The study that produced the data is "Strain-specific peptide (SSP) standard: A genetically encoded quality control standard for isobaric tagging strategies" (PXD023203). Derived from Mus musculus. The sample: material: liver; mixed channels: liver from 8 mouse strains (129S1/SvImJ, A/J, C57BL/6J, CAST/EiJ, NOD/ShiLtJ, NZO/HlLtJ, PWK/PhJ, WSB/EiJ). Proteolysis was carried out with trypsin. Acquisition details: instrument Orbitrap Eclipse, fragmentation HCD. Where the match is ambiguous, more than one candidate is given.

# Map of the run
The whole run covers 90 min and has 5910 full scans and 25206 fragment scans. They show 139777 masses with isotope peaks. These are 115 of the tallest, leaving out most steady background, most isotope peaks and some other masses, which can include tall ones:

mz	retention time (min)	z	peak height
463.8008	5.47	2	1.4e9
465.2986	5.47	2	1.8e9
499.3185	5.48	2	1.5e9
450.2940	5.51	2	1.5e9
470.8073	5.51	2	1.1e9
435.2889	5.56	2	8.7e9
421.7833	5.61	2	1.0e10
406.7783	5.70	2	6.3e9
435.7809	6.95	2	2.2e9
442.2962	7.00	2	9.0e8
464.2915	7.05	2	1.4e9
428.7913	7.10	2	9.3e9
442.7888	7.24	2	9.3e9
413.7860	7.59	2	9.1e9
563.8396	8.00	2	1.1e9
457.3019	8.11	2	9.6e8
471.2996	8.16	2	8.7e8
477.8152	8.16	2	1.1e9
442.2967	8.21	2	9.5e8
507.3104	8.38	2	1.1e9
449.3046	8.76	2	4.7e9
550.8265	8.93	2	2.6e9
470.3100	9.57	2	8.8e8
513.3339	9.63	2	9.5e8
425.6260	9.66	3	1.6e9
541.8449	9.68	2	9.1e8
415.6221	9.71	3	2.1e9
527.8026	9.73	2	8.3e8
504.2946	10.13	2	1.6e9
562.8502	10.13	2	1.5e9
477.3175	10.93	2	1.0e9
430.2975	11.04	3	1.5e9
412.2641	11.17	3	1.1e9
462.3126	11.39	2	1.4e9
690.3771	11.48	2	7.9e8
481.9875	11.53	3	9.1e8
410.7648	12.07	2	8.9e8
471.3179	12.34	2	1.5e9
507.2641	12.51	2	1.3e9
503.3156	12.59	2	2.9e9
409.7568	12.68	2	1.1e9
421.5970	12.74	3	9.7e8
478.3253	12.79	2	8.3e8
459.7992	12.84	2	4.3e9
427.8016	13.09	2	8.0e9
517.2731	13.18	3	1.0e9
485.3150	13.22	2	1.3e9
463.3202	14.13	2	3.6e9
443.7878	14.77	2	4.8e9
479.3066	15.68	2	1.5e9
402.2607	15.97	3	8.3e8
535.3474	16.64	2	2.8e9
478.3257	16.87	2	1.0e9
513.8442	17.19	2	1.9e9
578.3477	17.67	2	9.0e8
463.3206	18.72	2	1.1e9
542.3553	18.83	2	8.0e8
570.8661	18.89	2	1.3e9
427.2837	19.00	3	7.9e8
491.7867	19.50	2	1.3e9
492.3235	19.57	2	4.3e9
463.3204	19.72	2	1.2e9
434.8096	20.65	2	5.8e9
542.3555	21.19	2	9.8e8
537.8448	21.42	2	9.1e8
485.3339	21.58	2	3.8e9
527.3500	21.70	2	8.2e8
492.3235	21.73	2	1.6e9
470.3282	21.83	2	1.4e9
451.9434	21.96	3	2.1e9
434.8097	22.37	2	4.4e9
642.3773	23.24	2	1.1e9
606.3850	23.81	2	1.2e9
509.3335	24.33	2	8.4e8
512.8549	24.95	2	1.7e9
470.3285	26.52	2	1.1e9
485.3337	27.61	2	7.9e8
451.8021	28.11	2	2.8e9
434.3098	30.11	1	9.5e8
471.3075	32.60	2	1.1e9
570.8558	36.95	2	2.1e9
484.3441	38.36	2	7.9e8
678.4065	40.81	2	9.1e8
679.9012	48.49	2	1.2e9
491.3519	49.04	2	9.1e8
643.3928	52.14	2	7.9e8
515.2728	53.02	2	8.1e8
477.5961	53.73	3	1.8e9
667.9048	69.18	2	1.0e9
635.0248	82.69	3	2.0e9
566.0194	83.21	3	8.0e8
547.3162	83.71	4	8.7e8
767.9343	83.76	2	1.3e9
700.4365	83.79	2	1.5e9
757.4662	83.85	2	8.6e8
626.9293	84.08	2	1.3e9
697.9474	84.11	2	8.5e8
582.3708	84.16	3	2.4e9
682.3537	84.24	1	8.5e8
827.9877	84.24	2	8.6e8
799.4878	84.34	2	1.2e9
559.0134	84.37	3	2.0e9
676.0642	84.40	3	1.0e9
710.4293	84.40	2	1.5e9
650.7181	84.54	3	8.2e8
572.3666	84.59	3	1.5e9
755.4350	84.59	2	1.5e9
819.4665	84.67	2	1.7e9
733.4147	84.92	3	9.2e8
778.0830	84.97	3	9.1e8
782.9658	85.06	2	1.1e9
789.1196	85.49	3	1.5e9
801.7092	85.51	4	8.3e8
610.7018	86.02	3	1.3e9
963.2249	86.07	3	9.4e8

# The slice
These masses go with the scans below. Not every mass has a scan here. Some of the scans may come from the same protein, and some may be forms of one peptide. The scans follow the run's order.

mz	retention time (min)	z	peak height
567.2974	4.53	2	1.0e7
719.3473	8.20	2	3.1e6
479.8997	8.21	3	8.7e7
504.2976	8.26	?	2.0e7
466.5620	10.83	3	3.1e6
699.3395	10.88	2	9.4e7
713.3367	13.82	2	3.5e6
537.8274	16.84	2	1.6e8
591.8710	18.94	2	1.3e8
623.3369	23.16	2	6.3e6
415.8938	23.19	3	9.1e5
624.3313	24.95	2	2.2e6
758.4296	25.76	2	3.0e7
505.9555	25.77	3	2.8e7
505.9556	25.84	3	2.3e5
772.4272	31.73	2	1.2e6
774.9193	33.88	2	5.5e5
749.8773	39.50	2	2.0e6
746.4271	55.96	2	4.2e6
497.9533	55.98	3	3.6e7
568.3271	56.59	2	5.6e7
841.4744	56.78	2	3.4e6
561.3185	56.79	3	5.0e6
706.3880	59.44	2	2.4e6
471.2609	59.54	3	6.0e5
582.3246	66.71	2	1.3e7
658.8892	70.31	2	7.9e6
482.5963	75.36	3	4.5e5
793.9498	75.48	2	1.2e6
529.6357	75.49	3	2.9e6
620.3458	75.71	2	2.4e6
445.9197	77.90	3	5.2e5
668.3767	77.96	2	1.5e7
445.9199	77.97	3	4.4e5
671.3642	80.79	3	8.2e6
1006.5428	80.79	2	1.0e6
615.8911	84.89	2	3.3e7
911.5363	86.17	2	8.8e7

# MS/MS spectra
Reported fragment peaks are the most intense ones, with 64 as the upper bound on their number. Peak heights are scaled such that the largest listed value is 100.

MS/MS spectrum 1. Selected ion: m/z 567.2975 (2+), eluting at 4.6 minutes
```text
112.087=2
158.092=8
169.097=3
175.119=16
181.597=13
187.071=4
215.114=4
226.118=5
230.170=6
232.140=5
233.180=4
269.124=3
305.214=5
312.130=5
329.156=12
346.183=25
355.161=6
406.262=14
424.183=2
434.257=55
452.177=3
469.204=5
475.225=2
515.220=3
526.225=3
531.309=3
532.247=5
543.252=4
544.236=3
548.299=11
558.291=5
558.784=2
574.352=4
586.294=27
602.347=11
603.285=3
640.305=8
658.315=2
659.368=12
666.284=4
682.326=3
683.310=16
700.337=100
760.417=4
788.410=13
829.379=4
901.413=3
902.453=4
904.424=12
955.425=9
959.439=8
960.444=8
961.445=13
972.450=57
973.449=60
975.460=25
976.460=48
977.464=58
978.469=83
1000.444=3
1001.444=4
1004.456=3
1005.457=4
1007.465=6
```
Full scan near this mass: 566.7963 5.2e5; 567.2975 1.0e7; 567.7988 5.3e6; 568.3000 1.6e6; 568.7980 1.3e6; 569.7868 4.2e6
Peptide call: [TMTpro]-EPAGENGR
Conf.: 0.99
Annotation: 112.09 = R-NH3 immonium, 158.09 = y1-NH3, 175.12 = y1, 215.11 = y2-NH3, 226.12 = int. PAG, 232.14 = y2, 305.21 = tag ion, 329.16 = y3-NH3, 346.18 = y3, 355.16 = int. PAGE, 406.26 = a1, 434.26 = b1, 469.20 = int. PAGEN, 475.23 = y4, 515.22 = y5-NH3, 526.23 = int. PAGENG, 531.31 = b2, 532.25 = y5, 558.29 = p-H2O 2+, 558.78 = p-NH3 2+, 574.35 = a3, 602.35 = b3, 603.29 = y6, 659.37 = b4, 682.33 = y7-H2O, 683.31 = y7-NH3, 700.34 = y7, 760.42 = a5, 788.41 = b5, 902.45 = b6

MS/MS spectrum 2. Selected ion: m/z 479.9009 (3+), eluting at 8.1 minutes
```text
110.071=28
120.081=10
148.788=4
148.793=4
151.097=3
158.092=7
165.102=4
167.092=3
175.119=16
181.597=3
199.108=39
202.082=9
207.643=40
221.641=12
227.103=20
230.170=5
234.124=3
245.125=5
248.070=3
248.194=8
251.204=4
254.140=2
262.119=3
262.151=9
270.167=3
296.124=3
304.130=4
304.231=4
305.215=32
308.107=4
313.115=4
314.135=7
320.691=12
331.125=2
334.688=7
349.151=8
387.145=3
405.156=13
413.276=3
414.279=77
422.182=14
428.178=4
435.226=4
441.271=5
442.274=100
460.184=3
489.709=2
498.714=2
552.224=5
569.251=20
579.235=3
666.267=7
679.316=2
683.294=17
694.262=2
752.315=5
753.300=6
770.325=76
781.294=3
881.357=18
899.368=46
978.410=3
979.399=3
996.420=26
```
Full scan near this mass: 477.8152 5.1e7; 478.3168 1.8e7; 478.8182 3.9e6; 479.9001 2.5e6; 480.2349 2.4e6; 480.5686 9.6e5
Peptide call: [TMTpro]-HPESNFC[Carbamidomethyl]SR
Conf.: 0.99
Annotation: 110.07 = H immonium, 120.08 = F immonium, 158.09 = y1-NH3, 175.12 = y1, 199.11 = int. PE-CO, 202.08 = int. SN, 221.64 = b1 2+, 227.10 = int. PE, 234.12 = int. NF-CO, 245.13 = y2-NH3, 248.07 = int. C[Carbamidomethyl]S, 262.12 = int. NF, 262.15 = y2, 270.17 = b2 2+, 296.12 = int. PES-H2O, 305.22 = tag ion, 308.11 = int. FC[Carbamidomethyl], 313.12 = int. ESN-H2O, 314.14 = int. PES, 331.13 = int. ESN, 334.69 = b3 2+, 349.15 = int. SNF, 405.16 = y3-NH3, 414.28 = a1, 422.18 = y3, 428.18 = int. PESN, 435.23 = b5 2+, 442.27 = b1, 489.71 = y8-H2O 2+, 498.71 = y8 2+, 552.22 = y4-NH3, 569.25 = y4, 666.27 = y5-NH3, 683.29 = y5, 752.32 = y6-H2O, 753.30 = y6-NH3, 770.33 = y6, 881.36 = y7-H2O, 899.37 = y7, 978.41 = y8-H2O, 979.40 = y8-NH3, 996.42 = y8

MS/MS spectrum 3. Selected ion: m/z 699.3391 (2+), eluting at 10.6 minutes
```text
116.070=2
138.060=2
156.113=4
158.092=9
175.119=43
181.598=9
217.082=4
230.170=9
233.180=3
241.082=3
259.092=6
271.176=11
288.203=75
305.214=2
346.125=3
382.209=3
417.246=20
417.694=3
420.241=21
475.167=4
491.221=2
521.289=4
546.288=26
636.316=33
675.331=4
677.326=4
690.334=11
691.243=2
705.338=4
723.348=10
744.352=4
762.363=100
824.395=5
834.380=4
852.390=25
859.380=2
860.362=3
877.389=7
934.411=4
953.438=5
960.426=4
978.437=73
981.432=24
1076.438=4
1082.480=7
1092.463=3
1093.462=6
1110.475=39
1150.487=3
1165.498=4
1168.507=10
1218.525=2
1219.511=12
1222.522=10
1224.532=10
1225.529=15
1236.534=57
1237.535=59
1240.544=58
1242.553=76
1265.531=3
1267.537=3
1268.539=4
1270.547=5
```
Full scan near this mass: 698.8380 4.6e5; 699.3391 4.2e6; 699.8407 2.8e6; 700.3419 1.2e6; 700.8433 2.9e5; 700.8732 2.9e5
Peptide call: [TMTpro]-DTDSEEEIR
Conf.: 0.99
Annotation: 158.09 = y1-NH3, 175.12 = y1, 217.08 = int. TD, 241.08 = int. EE-H2O, 259.09 = int. EE, 271.18 = y2-NH3, 288.20 = y2, 305.21 = tag ion, 346.13 = int. SEE, 417.25 = y3, 420.24 = b1, 475.17 = int. SEEE, 521.29 = b2, 546.29 = y4, 636.32 = b3, 675.33 = y5, 690.33 = p-H2O 2+, 705.34 = b4-H2O, 723.35 = b4, 744.35 = y6-H2O, 762.36 = y6, 824.40 = a5, 834.38 = b5-H2O, 852.39 = b5, 859.38 = y7-H2O, 860.36 = y7-NH3, 877.39 = y7, 953.44 = a6, 960.43 = y8-H2O, 978.44 = y8, 981.43 = b6, 1082.48 = a7, 1092.46 = b7-H2O, 1110.48 = b7

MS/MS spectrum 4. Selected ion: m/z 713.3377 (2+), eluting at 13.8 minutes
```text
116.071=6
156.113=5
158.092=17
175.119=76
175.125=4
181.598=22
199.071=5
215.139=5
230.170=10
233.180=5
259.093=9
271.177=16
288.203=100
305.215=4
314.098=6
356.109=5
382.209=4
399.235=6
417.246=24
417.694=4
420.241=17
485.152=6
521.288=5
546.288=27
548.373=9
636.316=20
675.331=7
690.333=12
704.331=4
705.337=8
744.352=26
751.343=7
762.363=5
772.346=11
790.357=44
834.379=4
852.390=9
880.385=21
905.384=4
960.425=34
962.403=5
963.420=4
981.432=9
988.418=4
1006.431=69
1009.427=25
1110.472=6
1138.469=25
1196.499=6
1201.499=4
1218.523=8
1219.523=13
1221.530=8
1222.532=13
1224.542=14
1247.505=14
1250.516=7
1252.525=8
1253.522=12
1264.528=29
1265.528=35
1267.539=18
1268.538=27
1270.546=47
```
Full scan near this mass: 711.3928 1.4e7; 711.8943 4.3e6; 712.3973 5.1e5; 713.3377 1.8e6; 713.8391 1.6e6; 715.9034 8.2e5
Compared with scan 3, this peptide measures about 28.00 Da heavier. Shared peaks include scan 3's b1, b2, b3, y1, y2, y3, y4 and y5. Moved by the same mass: scan 3's b4 to 751.34, b5 to 880.39, b6 to 1009.43, b7 to 1138.47, y6 to 790.36.
Peptide call: [TMTpro]-DTDS[Formyl]EEEIR
Conf.: 0.90
Annotation: 158.09 = y1-NH3, 175.12 = y1, 259.09 = int. EE, 271.18 = y2-NH3, 288.20 = y2, 305.22 = tag ion, 399.24 = y3-H2O, 417.25 = y3, 420.24 = b1, 521.29 = b2, 546.29 = y4, 636.32 = b3, 675.33 = y5, 704.33 = p-H2O 2+, 751.34 = b4, 772.35 = y6-H2O, 790.36 = y6, 852.39 = a5, 880.39 = b5, 905.38 = y7, 981.43 = a6, 988.42 = y8-H2O, 1006.43 = y8, 1009.43 = b6, 1110.47 = a7, 1138.47 = b7

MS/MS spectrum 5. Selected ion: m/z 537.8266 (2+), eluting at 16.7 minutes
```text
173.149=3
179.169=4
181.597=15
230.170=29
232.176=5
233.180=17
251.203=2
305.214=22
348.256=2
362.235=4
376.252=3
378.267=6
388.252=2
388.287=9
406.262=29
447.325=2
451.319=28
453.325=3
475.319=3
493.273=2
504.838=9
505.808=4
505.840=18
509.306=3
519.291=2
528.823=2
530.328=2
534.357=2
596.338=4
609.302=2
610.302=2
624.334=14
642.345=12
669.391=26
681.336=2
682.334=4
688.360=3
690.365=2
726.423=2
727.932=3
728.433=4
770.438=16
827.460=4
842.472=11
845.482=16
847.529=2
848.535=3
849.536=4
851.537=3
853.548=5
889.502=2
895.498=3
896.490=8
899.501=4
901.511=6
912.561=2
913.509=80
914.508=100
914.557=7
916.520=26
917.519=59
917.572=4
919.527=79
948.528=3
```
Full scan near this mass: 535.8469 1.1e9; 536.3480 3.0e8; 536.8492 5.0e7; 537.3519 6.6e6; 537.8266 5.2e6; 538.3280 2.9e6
Peptide call: no confident match

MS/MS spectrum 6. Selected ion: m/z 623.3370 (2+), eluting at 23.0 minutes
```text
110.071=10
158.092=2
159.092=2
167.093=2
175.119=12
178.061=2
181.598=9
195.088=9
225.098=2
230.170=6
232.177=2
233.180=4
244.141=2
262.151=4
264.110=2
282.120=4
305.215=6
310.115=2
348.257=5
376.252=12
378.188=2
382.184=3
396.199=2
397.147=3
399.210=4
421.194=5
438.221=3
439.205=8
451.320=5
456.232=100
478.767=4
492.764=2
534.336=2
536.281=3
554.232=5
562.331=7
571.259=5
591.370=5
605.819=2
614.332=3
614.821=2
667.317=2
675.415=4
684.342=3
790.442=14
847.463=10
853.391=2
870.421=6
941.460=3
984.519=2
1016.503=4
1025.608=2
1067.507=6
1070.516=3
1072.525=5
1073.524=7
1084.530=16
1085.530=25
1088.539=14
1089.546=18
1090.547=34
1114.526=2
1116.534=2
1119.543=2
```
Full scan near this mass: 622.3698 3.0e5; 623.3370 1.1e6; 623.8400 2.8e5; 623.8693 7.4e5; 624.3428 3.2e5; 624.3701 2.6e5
Peptide call: [TMTpro]-AWLDGHSR
Conf.: 0.99
Annotation: 110.07 = H immonium, 158.09 = y1-NH3, 159.09 = W immonium, 167.09 = int. GH-CO, 175.12 = y1, 195.09 = int. GH, 225.10 = int. HS, 244.14 = y2-H2O, 262.15 = y2, 264.11 = int. GHS-H2O, 282.12 = int. GHS, 305.22 = tag ion, 310.12 = int. DGH, 348.26 = a1, 376.25 = b1, 382.18 = y3-NH3, 397.15 = int. DGHS, 399.21 = y3, 438.22 = y4-H2O, 439.21 = y4-NH3, 456.23 = y4, 492.76 = b6 2+, 534.34 = a2, 536.28 = b7 2+, 554.23 = y5-NH3, 562.33 = b2, 571.26 = y5, 614.33 = p-H2O 2+, 614.82 = p-NH3 2+, 667.32 = y6-NH3, 675.42 = b3, 684.34 = y6, 790.44 = b4, 847.46 = b5, 853.39 = y7-NH3, 870.42 = y7, 984.52 = b6

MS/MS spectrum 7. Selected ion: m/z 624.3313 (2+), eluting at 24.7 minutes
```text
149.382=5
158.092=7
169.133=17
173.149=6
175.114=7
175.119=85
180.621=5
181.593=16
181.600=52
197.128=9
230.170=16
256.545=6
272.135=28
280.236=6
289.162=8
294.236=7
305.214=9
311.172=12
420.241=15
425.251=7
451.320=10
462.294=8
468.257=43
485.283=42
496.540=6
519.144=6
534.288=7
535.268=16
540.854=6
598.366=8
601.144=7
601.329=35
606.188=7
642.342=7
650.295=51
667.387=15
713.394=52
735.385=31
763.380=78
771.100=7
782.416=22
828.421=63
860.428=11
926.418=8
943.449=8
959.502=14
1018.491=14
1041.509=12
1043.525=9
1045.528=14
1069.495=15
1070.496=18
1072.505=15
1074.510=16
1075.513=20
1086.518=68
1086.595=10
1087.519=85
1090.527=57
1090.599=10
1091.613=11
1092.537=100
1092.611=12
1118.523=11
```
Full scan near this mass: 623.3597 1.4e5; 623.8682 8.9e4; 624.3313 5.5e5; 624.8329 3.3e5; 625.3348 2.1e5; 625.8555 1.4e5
Peptide call: [TMTpro]-DDS[Formyl]IPVNR
Conf.: 0.90
Annotation: 158.09 = y1-NH3, 175.12 = y1, 272.14 = y2-NH3, 289.16 = y2, 305.21 = tag ion, 311.17 = int. PVN, 420.24 = b1, 468.26 = y4-NH3, 485.28 = y4, 535.27 = b2, 598.37 = y5, 650.30 = b3, 713.39 = y6, 735.39 = a4, 763.38 = b4, 828.42 = y7, 860.43 = b5, 959.50 = b6

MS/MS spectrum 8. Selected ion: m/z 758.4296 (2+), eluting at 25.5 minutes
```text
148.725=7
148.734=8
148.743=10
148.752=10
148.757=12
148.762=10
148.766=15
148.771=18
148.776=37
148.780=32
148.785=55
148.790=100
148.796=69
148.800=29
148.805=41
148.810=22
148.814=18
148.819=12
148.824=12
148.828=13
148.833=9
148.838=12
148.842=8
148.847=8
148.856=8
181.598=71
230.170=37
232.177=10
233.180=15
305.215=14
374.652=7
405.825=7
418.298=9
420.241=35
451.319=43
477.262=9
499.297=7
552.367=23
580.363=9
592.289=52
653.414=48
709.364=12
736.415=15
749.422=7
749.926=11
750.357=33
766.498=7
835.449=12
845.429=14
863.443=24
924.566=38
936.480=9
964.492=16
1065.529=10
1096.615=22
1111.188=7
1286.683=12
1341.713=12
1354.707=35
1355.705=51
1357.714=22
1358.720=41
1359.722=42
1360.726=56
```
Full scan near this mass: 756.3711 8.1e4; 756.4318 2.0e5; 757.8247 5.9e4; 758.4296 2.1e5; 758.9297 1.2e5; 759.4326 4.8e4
Peptide call: [TMTpro]-DGDGTITTK[TMTpro]
Conf.: 0.99
Annotation: 305.22 = tag ion, 420.24 = b1, 451.32 = y1, 477.26 = b2, 552.37 = y2, 592.29 = b3, 653.41 = y3, 749.42 = p-H2O 2+, 749.93 = p-H2O 2+ iso1, 750.36 = b5, 766.50 = y4, 835.45 = a6, 845.43 = b6-H2O, 863.44 = b6, 924.57 = y6, 964.49 = b7, 1065.53 = b8, 1096.62 = y8

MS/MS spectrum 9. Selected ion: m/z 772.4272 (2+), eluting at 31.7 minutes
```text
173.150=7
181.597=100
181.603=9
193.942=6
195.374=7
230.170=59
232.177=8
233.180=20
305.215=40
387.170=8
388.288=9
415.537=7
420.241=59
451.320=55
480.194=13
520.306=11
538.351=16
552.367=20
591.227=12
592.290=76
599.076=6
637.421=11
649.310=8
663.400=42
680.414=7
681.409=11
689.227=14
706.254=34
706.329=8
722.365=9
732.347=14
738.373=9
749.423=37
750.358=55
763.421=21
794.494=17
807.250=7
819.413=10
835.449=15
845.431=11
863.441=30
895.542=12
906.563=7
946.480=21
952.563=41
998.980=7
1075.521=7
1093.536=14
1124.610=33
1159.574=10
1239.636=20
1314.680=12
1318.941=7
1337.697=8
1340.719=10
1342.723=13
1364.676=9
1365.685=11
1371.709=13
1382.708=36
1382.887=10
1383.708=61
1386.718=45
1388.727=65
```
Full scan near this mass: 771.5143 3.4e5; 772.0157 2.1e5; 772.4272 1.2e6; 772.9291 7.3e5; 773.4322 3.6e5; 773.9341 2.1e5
Against scan 8, this peptide measures about 28.00 Da heavier. Shared peaks include that scan's b1, b3, b5, b6, y1 and y2. Shifted by that mass: scan 8's b8 to 1093.54, y3 to 681.41, y4 to 794.49, y6 to 952.56, y8 to 1124.61.
Peptide call: [TMTpro]-DGDGTIT[Formyl]TK[TMTpro]
Conf.: 0.80
Other possibilities: [TMTpro]-DGDGTITT[Formyl]K[TMTpro] (prob. 0.10)
Localization is not certain.
Annotation under the best match: 305.22 = tag ion, 420.24 = b1, 451.32 = y1, 552.37 = y2, 592.29 = b3, 649.31 = b4, 663.40 = y3-H2O, 681.41 = y3, 722.37 = a5, 732.35 = b5-H2O, 750.36 = b5, 763.42 = p-H2O 2+, 794.49 = y4, 835.45 = a6, 845.43 = b6-H2O, 863.44 = b6, 895.54 = y5, 952.56 = y6, 1075.52 = b8-H2O, 1093.54 = b8, 1124.61 = y8

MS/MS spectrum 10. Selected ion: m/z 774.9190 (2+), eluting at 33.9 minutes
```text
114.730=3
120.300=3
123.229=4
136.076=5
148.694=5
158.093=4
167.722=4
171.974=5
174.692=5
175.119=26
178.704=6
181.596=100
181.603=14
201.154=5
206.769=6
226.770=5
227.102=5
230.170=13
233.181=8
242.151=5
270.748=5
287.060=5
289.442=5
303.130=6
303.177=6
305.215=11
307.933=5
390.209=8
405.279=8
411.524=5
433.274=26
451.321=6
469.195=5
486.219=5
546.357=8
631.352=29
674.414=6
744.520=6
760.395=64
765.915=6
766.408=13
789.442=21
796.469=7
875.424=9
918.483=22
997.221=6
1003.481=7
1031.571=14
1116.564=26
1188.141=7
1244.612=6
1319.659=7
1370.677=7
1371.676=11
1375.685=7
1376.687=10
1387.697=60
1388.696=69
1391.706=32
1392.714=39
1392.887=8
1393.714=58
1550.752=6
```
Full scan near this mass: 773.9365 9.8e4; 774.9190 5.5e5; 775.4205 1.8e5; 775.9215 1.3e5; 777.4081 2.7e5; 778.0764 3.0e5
Peptide call: [TMTpro]-QLQDELQSQR
Conf.: 0.99
Annotation: 158.09 = y1-NH3, 175.12 = y1, 303.18 = y2, 305.22 = tag ion, 390.21 = y3, 405.28 = a1, 433.27 = b1, 486.22 = int. LQDE, 546.36 = b2, 631.35 = y5, 674.41 = b3, 760.40 = y6, 765.92 = p-H2O 2+, 766.41 = p-NH3 2+, 789.44 = b4, 875.42 = y7, 918.48 = b5, 1003.48 = y8, 1031.57 = b6, 1116.56 = y9

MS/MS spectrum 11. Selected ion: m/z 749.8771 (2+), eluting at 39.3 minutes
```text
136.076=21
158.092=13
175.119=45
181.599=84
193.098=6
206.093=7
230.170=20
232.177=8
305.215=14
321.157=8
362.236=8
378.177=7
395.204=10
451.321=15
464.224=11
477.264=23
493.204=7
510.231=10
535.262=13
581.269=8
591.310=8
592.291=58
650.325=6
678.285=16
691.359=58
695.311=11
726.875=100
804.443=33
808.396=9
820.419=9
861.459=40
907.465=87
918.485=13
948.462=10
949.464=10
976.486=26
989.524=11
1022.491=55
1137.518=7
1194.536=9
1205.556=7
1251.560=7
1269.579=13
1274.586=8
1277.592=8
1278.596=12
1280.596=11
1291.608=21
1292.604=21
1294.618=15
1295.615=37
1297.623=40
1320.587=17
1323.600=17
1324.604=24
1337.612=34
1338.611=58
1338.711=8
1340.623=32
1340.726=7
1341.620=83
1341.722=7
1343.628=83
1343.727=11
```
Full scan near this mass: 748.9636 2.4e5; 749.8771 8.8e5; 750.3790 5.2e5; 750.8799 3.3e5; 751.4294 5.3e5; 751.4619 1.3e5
Peptide call: no reliable match

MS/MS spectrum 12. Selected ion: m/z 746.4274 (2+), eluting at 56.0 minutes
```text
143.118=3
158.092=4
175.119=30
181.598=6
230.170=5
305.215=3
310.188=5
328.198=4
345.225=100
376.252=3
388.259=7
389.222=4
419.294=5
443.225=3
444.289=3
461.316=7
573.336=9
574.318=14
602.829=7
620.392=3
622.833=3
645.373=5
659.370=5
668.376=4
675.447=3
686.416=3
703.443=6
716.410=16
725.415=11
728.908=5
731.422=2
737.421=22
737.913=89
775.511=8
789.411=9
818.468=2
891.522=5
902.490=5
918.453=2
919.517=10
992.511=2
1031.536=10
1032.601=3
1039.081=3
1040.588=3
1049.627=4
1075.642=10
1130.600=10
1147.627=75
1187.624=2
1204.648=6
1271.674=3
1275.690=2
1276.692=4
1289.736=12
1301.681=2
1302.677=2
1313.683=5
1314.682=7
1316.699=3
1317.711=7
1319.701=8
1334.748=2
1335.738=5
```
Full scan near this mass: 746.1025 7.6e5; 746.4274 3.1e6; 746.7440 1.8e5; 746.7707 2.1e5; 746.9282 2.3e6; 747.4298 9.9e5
Peptide call: [TMTpro]-RLESELDGLR
Conf.: 0.99
Annotation: 158.09 = y1-NH3, 175.12 = y1, 305.22 = tag ion, 328.20 = y3-NH3, 345.23 = y3, 443.23 = y4-NH3, 461.32 = b1, 573.34 = y5, 574.32 = b7 2+, 602.83 = b8 2+, 659.37 = b9 2+, 675.45 = a3, 686.42 = b3-NH3, 703.44 = b3, 737.42 = p-H2O 2+, 737.91 = p-NH3 2+, 789.41 = y7, 891.52 = a5, 902.49 = b5-NH3, 918.45 = y8, 919.52 = b5, 1031.54 = y9, 1032.60 = b6, 1130.60 = b7-NH3, 1147.63 = b7, 1187.62 = b8-NH3, 1204.65 = b8

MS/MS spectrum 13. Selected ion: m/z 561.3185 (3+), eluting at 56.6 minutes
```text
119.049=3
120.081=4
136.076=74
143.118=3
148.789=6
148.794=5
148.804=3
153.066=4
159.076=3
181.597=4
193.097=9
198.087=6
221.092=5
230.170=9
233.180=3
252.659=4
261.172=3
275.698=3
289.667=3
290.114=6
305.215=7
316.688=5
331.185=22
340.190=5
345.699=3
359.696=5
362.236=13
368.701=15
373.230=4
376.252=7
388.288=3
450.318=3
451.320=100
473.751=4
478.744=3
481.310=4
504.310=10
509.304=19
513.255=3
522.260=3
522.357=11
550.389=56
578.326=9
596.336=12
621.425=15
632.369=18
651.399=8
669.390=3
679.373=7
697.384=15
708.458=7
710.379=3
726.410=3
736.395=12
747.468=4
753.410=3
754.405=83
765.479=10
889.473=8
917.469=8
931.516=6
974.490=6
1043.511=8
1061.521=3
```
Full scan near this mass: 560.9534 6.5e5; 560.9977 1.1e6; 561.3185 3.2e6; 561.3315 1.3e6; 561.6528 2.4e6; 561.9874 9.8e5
Peptide call: [TMTpro]-GFSTGYGSAVK[TMTpro]
Conf.: 0.99
Annotation: 120.08 = F immonium, 136.08 = Y immonium, 159.08 = int. TG, 193.10 = int. GY-CO, 221.09 = int. GY, 275.70 = y2 2+, 305.22 = tag ion, 362.24 = b1, 451.32 = y1, 481.31 = a2, 509.30 = b2, 550.39 = y2, 578.33 = b3-H2O, 596.34 = b3, 621.43 = y3, 669.39 = a4, 679.37 = b4-H2O, 697.38 = b4, 708.46 = y4, 726.41 = a5, 736.40 = b5-H2O, 747.47 = y5-H2O, 754.41 = b5, 765.48 = y5, 889.47 = a6, 917.47 = b6, 974.49 = b7, 1043.51 = b8-H2O, 1061.52 = b8

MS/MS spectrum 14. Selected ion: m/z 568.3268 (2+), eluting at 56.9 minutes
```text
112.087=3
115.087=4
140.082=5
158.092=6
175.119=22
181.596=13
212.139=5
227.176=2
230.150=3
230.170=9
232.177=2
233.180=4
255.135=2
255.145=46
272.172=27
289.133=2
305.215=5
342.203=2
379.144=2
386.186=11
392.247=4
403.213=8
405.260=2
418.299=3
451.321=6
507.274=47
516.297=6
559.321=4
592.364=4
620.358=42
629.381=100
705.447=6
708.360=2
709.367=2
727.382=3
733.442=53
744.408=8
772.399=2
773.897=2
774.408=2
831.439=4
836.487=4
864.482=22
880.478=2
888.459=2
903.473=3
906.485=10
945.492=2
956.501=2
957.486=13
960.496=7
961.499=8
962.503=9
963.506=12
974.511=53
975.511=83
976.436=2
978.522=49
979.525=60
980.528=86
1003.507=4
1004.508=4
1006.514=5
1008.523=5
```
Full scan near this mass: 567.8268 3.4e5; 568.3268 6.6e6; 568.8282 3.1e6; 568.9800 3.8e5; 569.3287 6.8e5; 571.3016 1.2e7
Peptide call: [TMTpro]-SDLLMPR
Conf.: 0.99
Annotation: 112.09 = R-NH3 immonium, 158.09 = y1-NH3, 175.12 = y1, 227.18 = int. LL, 255.15 = y2-NH3, 272.17 = y2, 305.22 = tag ion, 342.20 = int. DLL, 386.19 = y3-NH3, 392.25 = b1, 403.21 = y3, 507.27 = b2, 516.30 = y4, 559.32 = p-H2O 2+, 592.36 = a3, 620.36 = b3, 629.38 = y5, 705.45 = a4, 727.38 = y6-NH3, 733.44 = b4, 744.41 = y6, 836.49 = a5, 864.48 = b5

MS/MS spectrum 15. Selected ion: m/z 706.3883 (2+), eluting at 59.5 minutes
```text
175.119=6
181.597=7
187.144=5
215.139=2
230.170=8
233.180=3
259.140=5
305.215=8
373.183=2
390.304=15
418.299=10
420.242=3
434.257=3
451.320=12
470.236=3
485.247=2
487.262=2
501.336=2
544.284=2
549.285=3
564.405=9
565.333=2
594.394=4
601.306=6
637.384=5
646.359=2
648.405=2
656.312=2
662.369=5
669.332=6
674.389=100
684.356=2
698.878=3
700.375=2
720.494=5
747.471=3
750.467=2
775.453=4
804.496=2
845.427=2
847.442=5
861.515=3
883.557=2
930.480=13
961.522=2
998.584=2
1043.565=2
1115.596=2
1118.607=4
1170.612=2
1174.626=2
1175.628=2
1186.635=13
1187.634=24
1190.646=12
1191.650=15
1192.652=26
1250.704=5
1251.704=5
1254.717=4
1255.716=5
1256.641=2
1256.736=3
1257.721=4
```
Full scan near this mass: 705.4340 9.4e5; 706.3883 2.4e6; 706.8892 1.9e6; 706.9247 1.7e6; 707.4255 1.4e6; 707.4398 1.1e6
Peptide call: [TMTpro]-IM[Oxidation]FVGGPNTR
Conf.: 0.90
Annotation: 175.12 = y1, 259.14 = y2-NH3, 305.22 = tag ion, 373.18 = y3-NH3, 390.30 = a1, 418.30 = b1, 470.24 = y4-NH3, 487.26 = y4, 501.34 = b2-CH4SO, 544.28 = y5, 565.33 = b2, 601.31 = y6, 648.41 = b3-CH4SO, 674.39 = p-CH4SO 2+, 700.38 = y7, 747.47 = b4-CH4SO, 804.50 = b5-CH4SO, 847.44 = y8, 861.52 = b6-CH4SO, 930.48 = y9-CH4SO, 1118.61 = b8-H2O

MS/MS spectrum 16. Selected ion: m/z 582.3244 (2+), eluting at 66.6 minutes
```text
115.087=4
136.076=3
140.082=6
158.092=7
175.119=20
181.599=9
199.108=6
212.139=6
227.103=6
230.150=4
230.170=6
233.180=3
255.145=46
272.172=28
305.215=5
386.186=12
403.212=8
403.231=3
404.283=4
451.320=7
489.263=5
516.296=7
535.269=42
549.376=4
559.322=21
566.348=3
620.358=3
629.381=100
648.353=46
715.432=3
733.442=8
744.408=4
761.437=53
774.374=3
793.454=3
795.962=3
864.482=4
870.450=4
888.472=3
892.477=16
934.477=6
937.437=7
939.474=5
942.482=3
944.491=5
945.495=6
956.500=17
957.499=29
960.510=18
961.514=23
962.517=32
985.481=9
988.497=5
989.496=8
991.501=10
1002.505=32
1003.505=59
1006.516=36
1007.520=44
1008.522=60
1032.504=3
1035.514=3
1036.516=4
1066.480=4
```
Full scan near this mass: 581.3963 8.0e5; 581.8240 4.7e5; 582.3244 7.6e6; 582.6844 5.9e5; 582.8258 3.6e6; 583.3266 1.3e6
Relative to scan 14, the neutral mass is about 28.00 Da heavier. The peaks in common include that scan's y1, y2, y3, y4, y5 and y6. Shifted by that mass: that scan's b2 to 535.27, b3 to 648.35, b4 to 761.44, b5 to 892.48.
Peptide call: [TMTpro]-S[Formyl]DLLMPR
Conf.: 0.90
Annotation: 158.09 = y1-NH3, 175.12 = y1, 255.15 = y2-NH3, 272.17 = y2, 305.22 = tag ion, 386.19 = y3-NH3, 403.21 = y3, 516.30 = y4, 535.27 = b2, 620.36 = a3, 629.38 = y5, 648.35 = b3, 733.44 = a4, 744.41 = y6, 761.44 = b4, 864.48 = a5, 892.48 = b5

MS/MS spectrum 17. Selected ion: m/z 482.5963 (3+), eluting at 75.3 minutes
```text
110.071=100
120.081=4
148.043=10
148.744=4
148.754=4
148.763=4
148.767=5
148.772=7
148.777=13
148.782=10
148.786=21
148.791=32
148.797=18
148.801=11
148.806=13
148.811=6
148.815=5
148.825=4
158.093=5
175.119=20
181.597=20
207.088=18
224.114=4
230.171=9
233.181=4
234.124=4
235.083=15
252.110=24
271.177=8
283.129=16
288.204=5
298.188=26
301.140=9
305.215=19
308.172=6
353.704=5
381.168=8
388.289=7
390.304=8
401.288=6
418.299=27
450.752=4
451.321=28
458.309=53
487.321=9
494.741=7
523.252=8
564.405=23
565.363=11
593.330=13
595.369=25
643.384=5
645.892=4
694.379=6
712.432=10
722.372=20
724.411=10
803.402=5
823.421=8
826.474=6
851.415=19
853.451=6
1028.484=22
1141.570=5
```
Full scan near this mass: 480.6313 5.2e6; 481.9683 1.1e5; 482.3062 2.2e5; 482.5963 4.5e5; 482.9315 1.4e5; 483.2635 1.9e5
Peptide call: unknown

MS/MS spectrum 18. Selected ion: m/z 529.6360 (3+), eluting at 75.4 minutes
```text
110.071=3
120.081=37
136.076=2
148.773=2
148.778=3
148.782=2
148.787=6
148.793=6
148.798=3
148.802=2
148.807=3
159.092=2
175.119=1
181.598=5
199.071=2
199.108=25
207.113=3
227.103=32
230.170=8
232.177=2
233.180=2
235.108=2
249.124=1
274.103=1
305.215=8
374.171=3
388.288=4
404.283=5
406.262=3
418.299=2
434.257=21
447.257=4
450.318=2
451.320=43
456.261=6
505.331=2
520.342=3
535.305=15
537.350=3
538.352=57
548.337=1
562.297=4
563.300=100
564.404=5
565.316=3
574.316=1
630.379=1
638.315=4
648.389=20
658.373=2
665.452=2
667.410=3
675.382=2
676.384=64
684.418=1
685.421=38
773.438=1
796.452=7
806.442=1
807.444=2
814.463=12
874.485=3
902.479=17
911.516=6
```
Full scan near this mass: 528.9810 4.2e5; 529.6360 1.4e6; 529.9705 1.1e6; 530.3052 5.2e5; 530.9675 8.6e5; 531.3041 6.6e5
Peptide call: [TMTpro]-EEIPEFSK[TMTpro]
Conf.: 0.99
Annotation: 120.08 = F immonium, 199.11 = int. PE-CO, 207.11 = int. FS-CO, 227.10 = int. PE, 235.11 = int. FS, 305.22 = tag ion, 374.17 = int. PEF, 406.26 = a1, 434.26 = b1, 447.26 = y5-H2O 2+, 451.32 = y1, 456.26 = y5 2+, 520.34 = y2-H2O, 535.31 = a2, 538.35 = y2, 563.30 = b2, 648.39 = a3, 658.37 = b3-H2O, 667.41 = y3-H2O, 676.38 = b3, 685.42 = y3, 773.44 = b4, 796.45 = y4-H2O, 814.46 = y4, 874.49 = a5, 902.48 = b5, 911.52 = y5

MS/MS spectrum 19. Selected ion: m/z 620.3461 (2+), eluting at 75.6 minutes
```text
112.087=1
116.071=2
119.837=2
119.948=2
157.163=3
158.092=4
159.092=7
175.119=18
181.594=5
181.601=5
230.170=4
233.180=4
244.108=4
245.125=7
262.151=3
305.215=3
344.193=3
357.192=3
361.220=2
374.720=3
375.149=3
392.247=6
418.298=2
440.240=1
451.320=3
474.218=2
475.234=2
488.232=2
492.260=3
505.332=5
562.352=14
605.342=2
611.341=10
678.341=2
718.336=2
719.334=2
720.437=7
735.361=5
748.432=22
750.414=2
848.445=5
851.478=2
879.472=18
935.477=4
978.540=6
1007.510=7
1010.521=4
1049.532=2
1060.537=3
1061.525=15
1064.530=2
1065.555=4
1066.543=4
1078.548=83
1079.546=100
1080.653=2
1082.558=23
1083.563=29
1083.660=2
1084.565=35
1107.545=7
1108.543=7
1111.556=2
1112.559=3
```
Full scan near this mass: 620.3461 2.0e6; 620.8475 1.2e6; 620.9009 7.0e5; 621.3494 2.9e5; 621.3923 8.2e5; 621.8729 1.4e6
Peptide call: [TMTpro]-SLGWMVSR
Conf.: 0.99
Annotation: 112.09 = R-NH3 immonium, 158.09 = y1-NH3, 159.09 = W immonium, 175.12 = y1, 245.13 = y2-NH3, 262.15 = y2, 305.22 = tag ion, 344.19 = y3-NH3, 357.19 = int. LGW, 361.22 = y3, 375.15 = int. GWM, 392.25 = b1, 474.22 = int. GWMV, 475.23 = y4-NH3, 488.23 = int. LGWM, 492.26 = y4, 505.33 = b2, 562.35 = b3, 611.34 = p-H2O 2+, 678.34 = y5, 718.34 = y6-NH3, 720.44 = a4, 735.36 = y6, 748.43 = b4, 848.45 = y7, 851.48 = a5, 879.47 = b5, 978.54 = b6

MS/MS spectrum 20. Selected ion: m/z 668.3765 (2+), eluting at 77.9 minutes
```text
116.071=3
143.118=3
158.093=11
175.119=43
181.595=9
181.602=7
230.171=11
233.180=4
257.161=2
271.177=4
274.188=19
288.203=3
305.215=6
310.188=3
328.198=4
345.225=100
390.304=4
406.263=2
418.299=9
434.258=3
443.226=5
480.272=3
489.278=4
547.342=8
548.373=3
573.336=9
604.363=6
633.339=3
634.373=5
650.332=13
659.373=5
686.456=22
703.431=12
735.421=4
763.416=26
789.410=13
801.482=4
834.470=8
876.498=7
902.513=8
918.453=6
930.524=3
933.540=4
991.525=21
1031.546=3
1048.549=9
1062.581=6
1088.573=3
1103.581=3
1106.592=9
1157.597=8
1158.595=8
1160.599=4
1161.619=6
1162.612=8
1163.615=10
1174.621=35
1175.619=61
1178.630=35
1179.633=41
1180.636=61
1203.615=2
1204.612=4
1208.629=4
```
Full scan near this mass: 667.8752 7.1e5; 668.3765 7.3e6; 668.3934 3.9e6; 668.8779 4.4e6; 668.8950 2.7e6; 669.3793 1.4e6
Relative to scan 12, this peptide measures about 156.10 Da lighter. The peaks in common include scan 12's y1, y3, y5, y7 and y8. Shifted by that mass: scan 12's b3 to 547.34 (b2 here), b5 to 763.42 (b4 here), b6 to 876.50 (b5 here), b7 to 991.53 (b6 here), b8 to 1048.55 (b7 here).
Peptide call: [TMTpro]-LESELDGLR
Conf.: 0.99
Annotation: 158.09 = y1-NH3, 175.12 = y1, 271.18 = y2-NH3, 288.20 = y2, 305.22 = tag ion, 328.20 = y3-NH3, 345.23 = y3, 390.30 = a1, 418.30 = b1, 443.23 = y4-NH3, 547.34 = b2, 573.34 = y5, 634.37 = b3, 659.37 = p-H2O 2+, 735.42 = a4, 763.42 = b4, 789.41 = y7, 876.50 = b5, 918.45 = y8, 991.53 = b6, 1048.55 = b7
Another precursor seems to contribute: [TMTpro]-TEDIITAIR, 2+, precursor 668.39. Ions: 650.33 = b3, 686.46 = y6, 801.48 = y7, 930.52 = y8

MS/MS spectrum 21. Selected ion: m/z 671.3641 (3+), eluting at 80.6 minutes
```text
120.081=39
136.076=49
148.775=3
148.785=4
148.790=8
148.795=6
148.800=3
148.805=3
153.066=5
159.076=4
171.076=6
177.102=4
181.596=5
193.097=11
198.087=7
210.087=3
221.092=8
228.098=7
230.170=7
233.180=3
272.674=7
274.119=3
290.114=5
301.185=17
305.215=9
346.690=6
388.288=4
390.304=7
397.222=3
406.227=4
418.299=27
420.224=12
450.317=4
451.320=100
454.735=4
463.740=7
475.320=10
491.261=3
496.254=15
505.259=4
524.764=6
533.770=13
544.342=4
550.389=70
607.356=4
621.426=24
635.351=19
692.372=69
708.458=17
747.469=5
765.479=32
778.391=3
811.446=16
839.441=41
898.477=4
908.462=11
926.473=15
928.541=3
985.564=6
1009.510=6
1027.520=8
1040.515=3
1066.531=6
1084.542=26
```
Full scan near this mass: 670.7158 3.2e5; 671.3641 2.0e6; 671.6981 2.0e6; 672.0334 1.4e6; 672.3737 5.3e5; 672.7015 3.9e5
Against scan 13, the neutral mass is about 330.14 Da heavier. The peaks in common include scan 13's y1, y2, y3, y4 and y5. Moved by the same mass: that scan's b1 to 692.37 (b4 here), b2 to 839.44 (b5 here), b3 to 926.47 (b6 here), b4 to 1027.52 (b7 here), b5 to 1084.54 (b8 here).
Peptide call: [TMTpro]-IGC[Carbamidomethyl]GFSTGYGSAVK[TMTpro]
Conf.: 0.99
Annotation: 120.08 = F immonium, 136.08 = Y immonium, 159.08 = int. TG, 193.10 = int. GY-CO, 221.09 = int. GY, 305.22 = tag ion, 390.30 = a1, 418.30 = b1, 451.32 = y1, 475.32 = b2, 550.39 = y2, 607.36 = a3, 621.43 = y3, 635.35 = b3, 692.37 = b4, 708.46 = y4, 747.47 = y5-H2O, 765.48 = y5, 811.45 = a5, 839.44 = b5, 898.48 = a6, 908.46 = b6-H2O, 926.47 = b6, 928.54 = y6, 985.56 = y7, 1009.51 = b7-H2O, 1027.52 = b7, 1066.53 = b8-H2O, 1084.54 = b8

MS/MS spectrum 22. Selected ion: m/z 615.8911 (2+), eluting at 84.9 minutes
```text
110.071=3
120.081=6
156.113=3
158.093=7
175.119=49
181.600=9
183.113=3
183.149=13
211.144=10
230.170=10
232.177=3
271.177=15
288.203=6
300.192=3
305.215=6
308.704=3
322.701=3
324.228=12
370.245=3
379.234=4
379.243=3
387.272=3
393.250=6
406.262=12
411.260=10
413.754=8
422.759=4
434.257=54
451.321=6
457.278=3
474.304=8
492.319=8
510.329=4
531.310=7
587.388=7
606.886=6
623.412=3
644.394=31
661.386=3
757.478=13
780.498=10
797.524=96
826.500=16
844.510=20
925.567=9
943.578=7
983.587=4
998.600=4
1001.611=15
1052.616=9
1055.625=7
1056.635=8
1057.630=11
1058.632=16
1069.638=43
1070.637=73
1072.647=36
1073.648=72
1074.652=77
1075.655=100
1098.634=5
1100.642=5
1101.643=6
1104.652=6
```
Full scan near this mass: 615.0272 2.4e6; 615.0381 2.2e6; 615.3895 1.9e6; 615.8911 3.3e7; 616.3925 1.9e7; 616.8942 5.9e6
Peptide call: [TMTpro]-EPILSVLR
Conf.: 0.99
Annotation: 158.09 = y1-NH3, 175.12 = y1, 271.18 = y2-NH3, 288.20 = y2, 300.19 = int. LSV, 305.22 = tag ion, 324.23 = int. PIL, 370.25 = y3-NH3, 387.27 = y3, 406.26 = a1, 411.26 = int. PILS, 434.26 = b1, 457.28 = y4-NH3, 474.30 = y4, 510.33 = int. PILSV, 531.31 = b2, 587.39 = y5, 606.89 = p-H2O 2+, 623.41 = int. PILSVL, 644.39 = b3, 757.48 = b4, 780.50 = y7-NH3, 797.52 = y7, 826.50 = b5-H2O, 844.51 = b5, 925.57 = b6-H2O, 943.58 = b6

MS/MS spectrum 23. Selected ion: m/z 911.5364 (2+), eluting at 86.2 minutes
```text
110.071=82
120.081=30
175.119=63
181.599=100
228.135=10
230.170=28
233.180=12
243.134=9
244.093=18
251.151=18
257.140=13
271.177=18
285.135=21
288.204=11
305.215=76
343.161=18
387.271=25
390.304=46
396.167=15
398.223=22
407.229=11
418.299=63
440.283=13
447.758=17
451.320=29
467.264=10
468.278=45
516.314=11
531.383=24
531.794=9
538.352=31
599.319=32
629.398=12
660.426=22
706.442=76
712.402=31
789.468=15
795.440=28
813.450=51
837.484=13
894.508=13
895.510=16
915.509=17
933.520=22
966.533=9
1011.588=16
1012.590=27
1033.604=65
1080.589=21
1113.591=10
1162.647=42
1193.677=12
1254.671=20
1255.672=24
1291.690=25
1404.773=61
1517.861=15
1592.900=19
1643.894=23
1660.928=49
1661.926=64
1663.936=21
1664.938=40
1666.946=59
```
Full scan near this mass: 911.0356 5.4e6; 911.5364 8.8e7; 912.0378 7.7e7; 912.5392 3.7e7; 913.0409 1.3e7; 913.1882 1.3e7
Peptide call: [TMTpro]-ILEEGSFLLEVLR
Conf.: 0.99
Annotation: 120.08 = F immonium, 175.12 = y1, 271.18 = y2-NH3, 288.20 = y2, 305.22 = tag ion, 387.27 = y3, 390.30 = a1, 418.30 = b1, 516.31 = y4, 531.38 = b2, 629.40 = y5, 660.43 = b3, 789.47 = b4, 915.51 = b6-H2O, 933.52 = b6, 1033.60 = y9, 1080.59 = b7, 1162.65 = y10, 1193.68 = b8, 1291.69 = y11, 1404.77 = y12

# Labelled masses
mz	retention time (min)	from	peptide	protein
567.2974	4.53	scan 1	[TMTpro]-EPAGENGR	Por
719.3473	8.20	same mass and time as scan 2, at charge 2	[TMTpro]-HPESNFC[Carbamidomethyl]SR	Adh1
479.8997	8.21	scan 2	[TMTpro]-HPESNFC[Carbamidomethyl]SR	Adh1
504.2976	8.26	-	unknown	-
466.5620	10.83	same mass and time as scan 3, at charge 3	[TMTpro]-DTDSEEEIR	Calm1 (or a close relative)
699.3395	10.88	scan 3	[TMTpro]-DTDSEEEIR	Calm1 (or a close relative)
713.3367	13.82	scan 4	[TMTpro]-DTDS[Formyl]EEEIR	Calm1 (or a close relative)
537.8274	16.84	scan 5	unknown	-
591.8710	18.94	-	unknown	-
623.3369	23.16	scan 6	[TMTpro]-AWLDGHSR	Haao
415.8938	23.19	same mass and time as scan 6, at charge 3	[TMTpro]-AWLDGHSR	Haao
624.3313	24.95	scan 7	[TMTpro]-DDS[Formyl]IPVNR	Etfdh
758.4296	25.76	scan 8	[TMTpro]-DGDGTITTK[TMTpro]	Calm1
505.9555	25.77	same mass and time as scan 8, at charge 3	[TMTpro]-DGDGTITTK[TMTpro]	Calm1
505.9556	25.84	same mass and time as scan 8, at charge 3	[TMTpro]-DGDGTITTK[TMTpro]	Calm1
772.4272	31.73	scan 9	[TMTpro]-DGDGTIT[Formyl]TK[TMTpro] (site uncertain)	Calm1
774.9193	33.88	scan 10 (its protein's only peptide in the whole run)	[TMTpro]-QLQDELQSQR	Rai14 (rests on one peptide)
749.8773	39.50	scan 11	unknown	-
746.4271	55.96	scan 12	[TMTpro]-RLESELDGLR	Haao
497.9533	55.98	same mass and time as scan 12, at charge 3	[TMTpro]-RLESELDGLR	Haao
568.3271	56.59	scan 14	[TMTpro]-SDLLMPR	Adh1
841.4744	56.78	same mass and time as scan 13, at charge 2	[TMTpro]-GFSTGYGSAVK[TMTpro]	Adh1
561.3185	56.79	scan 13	[TMTpro]-GFSTGYGSAVK[TMTpro]	Adh1
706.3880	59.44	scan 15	[TMTpro]-IM[Oxidation]FVGGPNTR	Haao
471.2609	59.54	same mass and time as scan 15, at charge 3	[TMTpro]-IM[Oxidation]FVGGPNTR	Haao
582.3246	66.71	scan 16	[TMTpro]-S[Formyl]DLLMPR	Adh1
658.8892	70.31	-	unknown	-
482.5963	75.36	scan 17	unknown	-
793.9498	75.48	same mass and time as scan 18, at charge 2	[TMTpro]-EEIPEFSK[TMTpro]	Por
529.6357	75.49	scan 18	[TMTpro]-EEIPEFSK[TMTpro]	Por
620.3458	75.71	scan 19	[TMTpro]-SLGWMVSR	Lgals3bp
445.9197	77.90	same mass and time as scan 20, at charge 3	[TMTpro]-LESELDGLR	Haao
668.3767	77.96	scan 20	[TMTpro]-LESELDGLR	Haao
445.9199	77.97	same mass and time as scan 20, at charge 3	[TMTpro]-LESELDGLR	Haao
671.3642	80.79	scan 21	[TMTpro]-IGC[Carbamidomethyl]GFSTGYGSAVK[TMTpro]	Adh1
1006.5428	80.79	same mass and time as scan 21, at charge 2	[TMTpro]-IGC[Carbamidomethyl]GFSTGYGSAVK[TMTpro]	Adh1
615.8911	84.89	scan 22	[TMTpro]-EPILSVLR	Mettl26
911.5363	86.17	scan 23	[TMTpro]-ILEEGSFLLEVLR	Cyp2f2

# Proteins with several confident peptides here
- Scans 1 and 18: 2 peptides of NADPH--cytochrome P450 reductase (Por, P37040). These scans cover residues 49-56 and 498-505 of its 678 residues.
- Scans 2, 13, 14, 16 and 21: 4 peptides of Alcohol dehydrogenase 1 (Adh1, P00329). These scans cover residues 106-121 and 173-186 of its 375 residues.
- Scans 3, 4, 8 and 9: 2 peptides of Calmodulin-1 (Calm1, P0DP26). These scans cover residues 23-31 and 79-87 of its 149 residues. 1 of the peptides could also come from a close relative.
- Scans 6, 12, 15 and 20: 4 peptides of 3-hydroxyanthranilate 3,4-dioxygenase (Haao, Q78JT3). These scans cover residues 34-43, 108-117 and 185-192 of its 286 residues.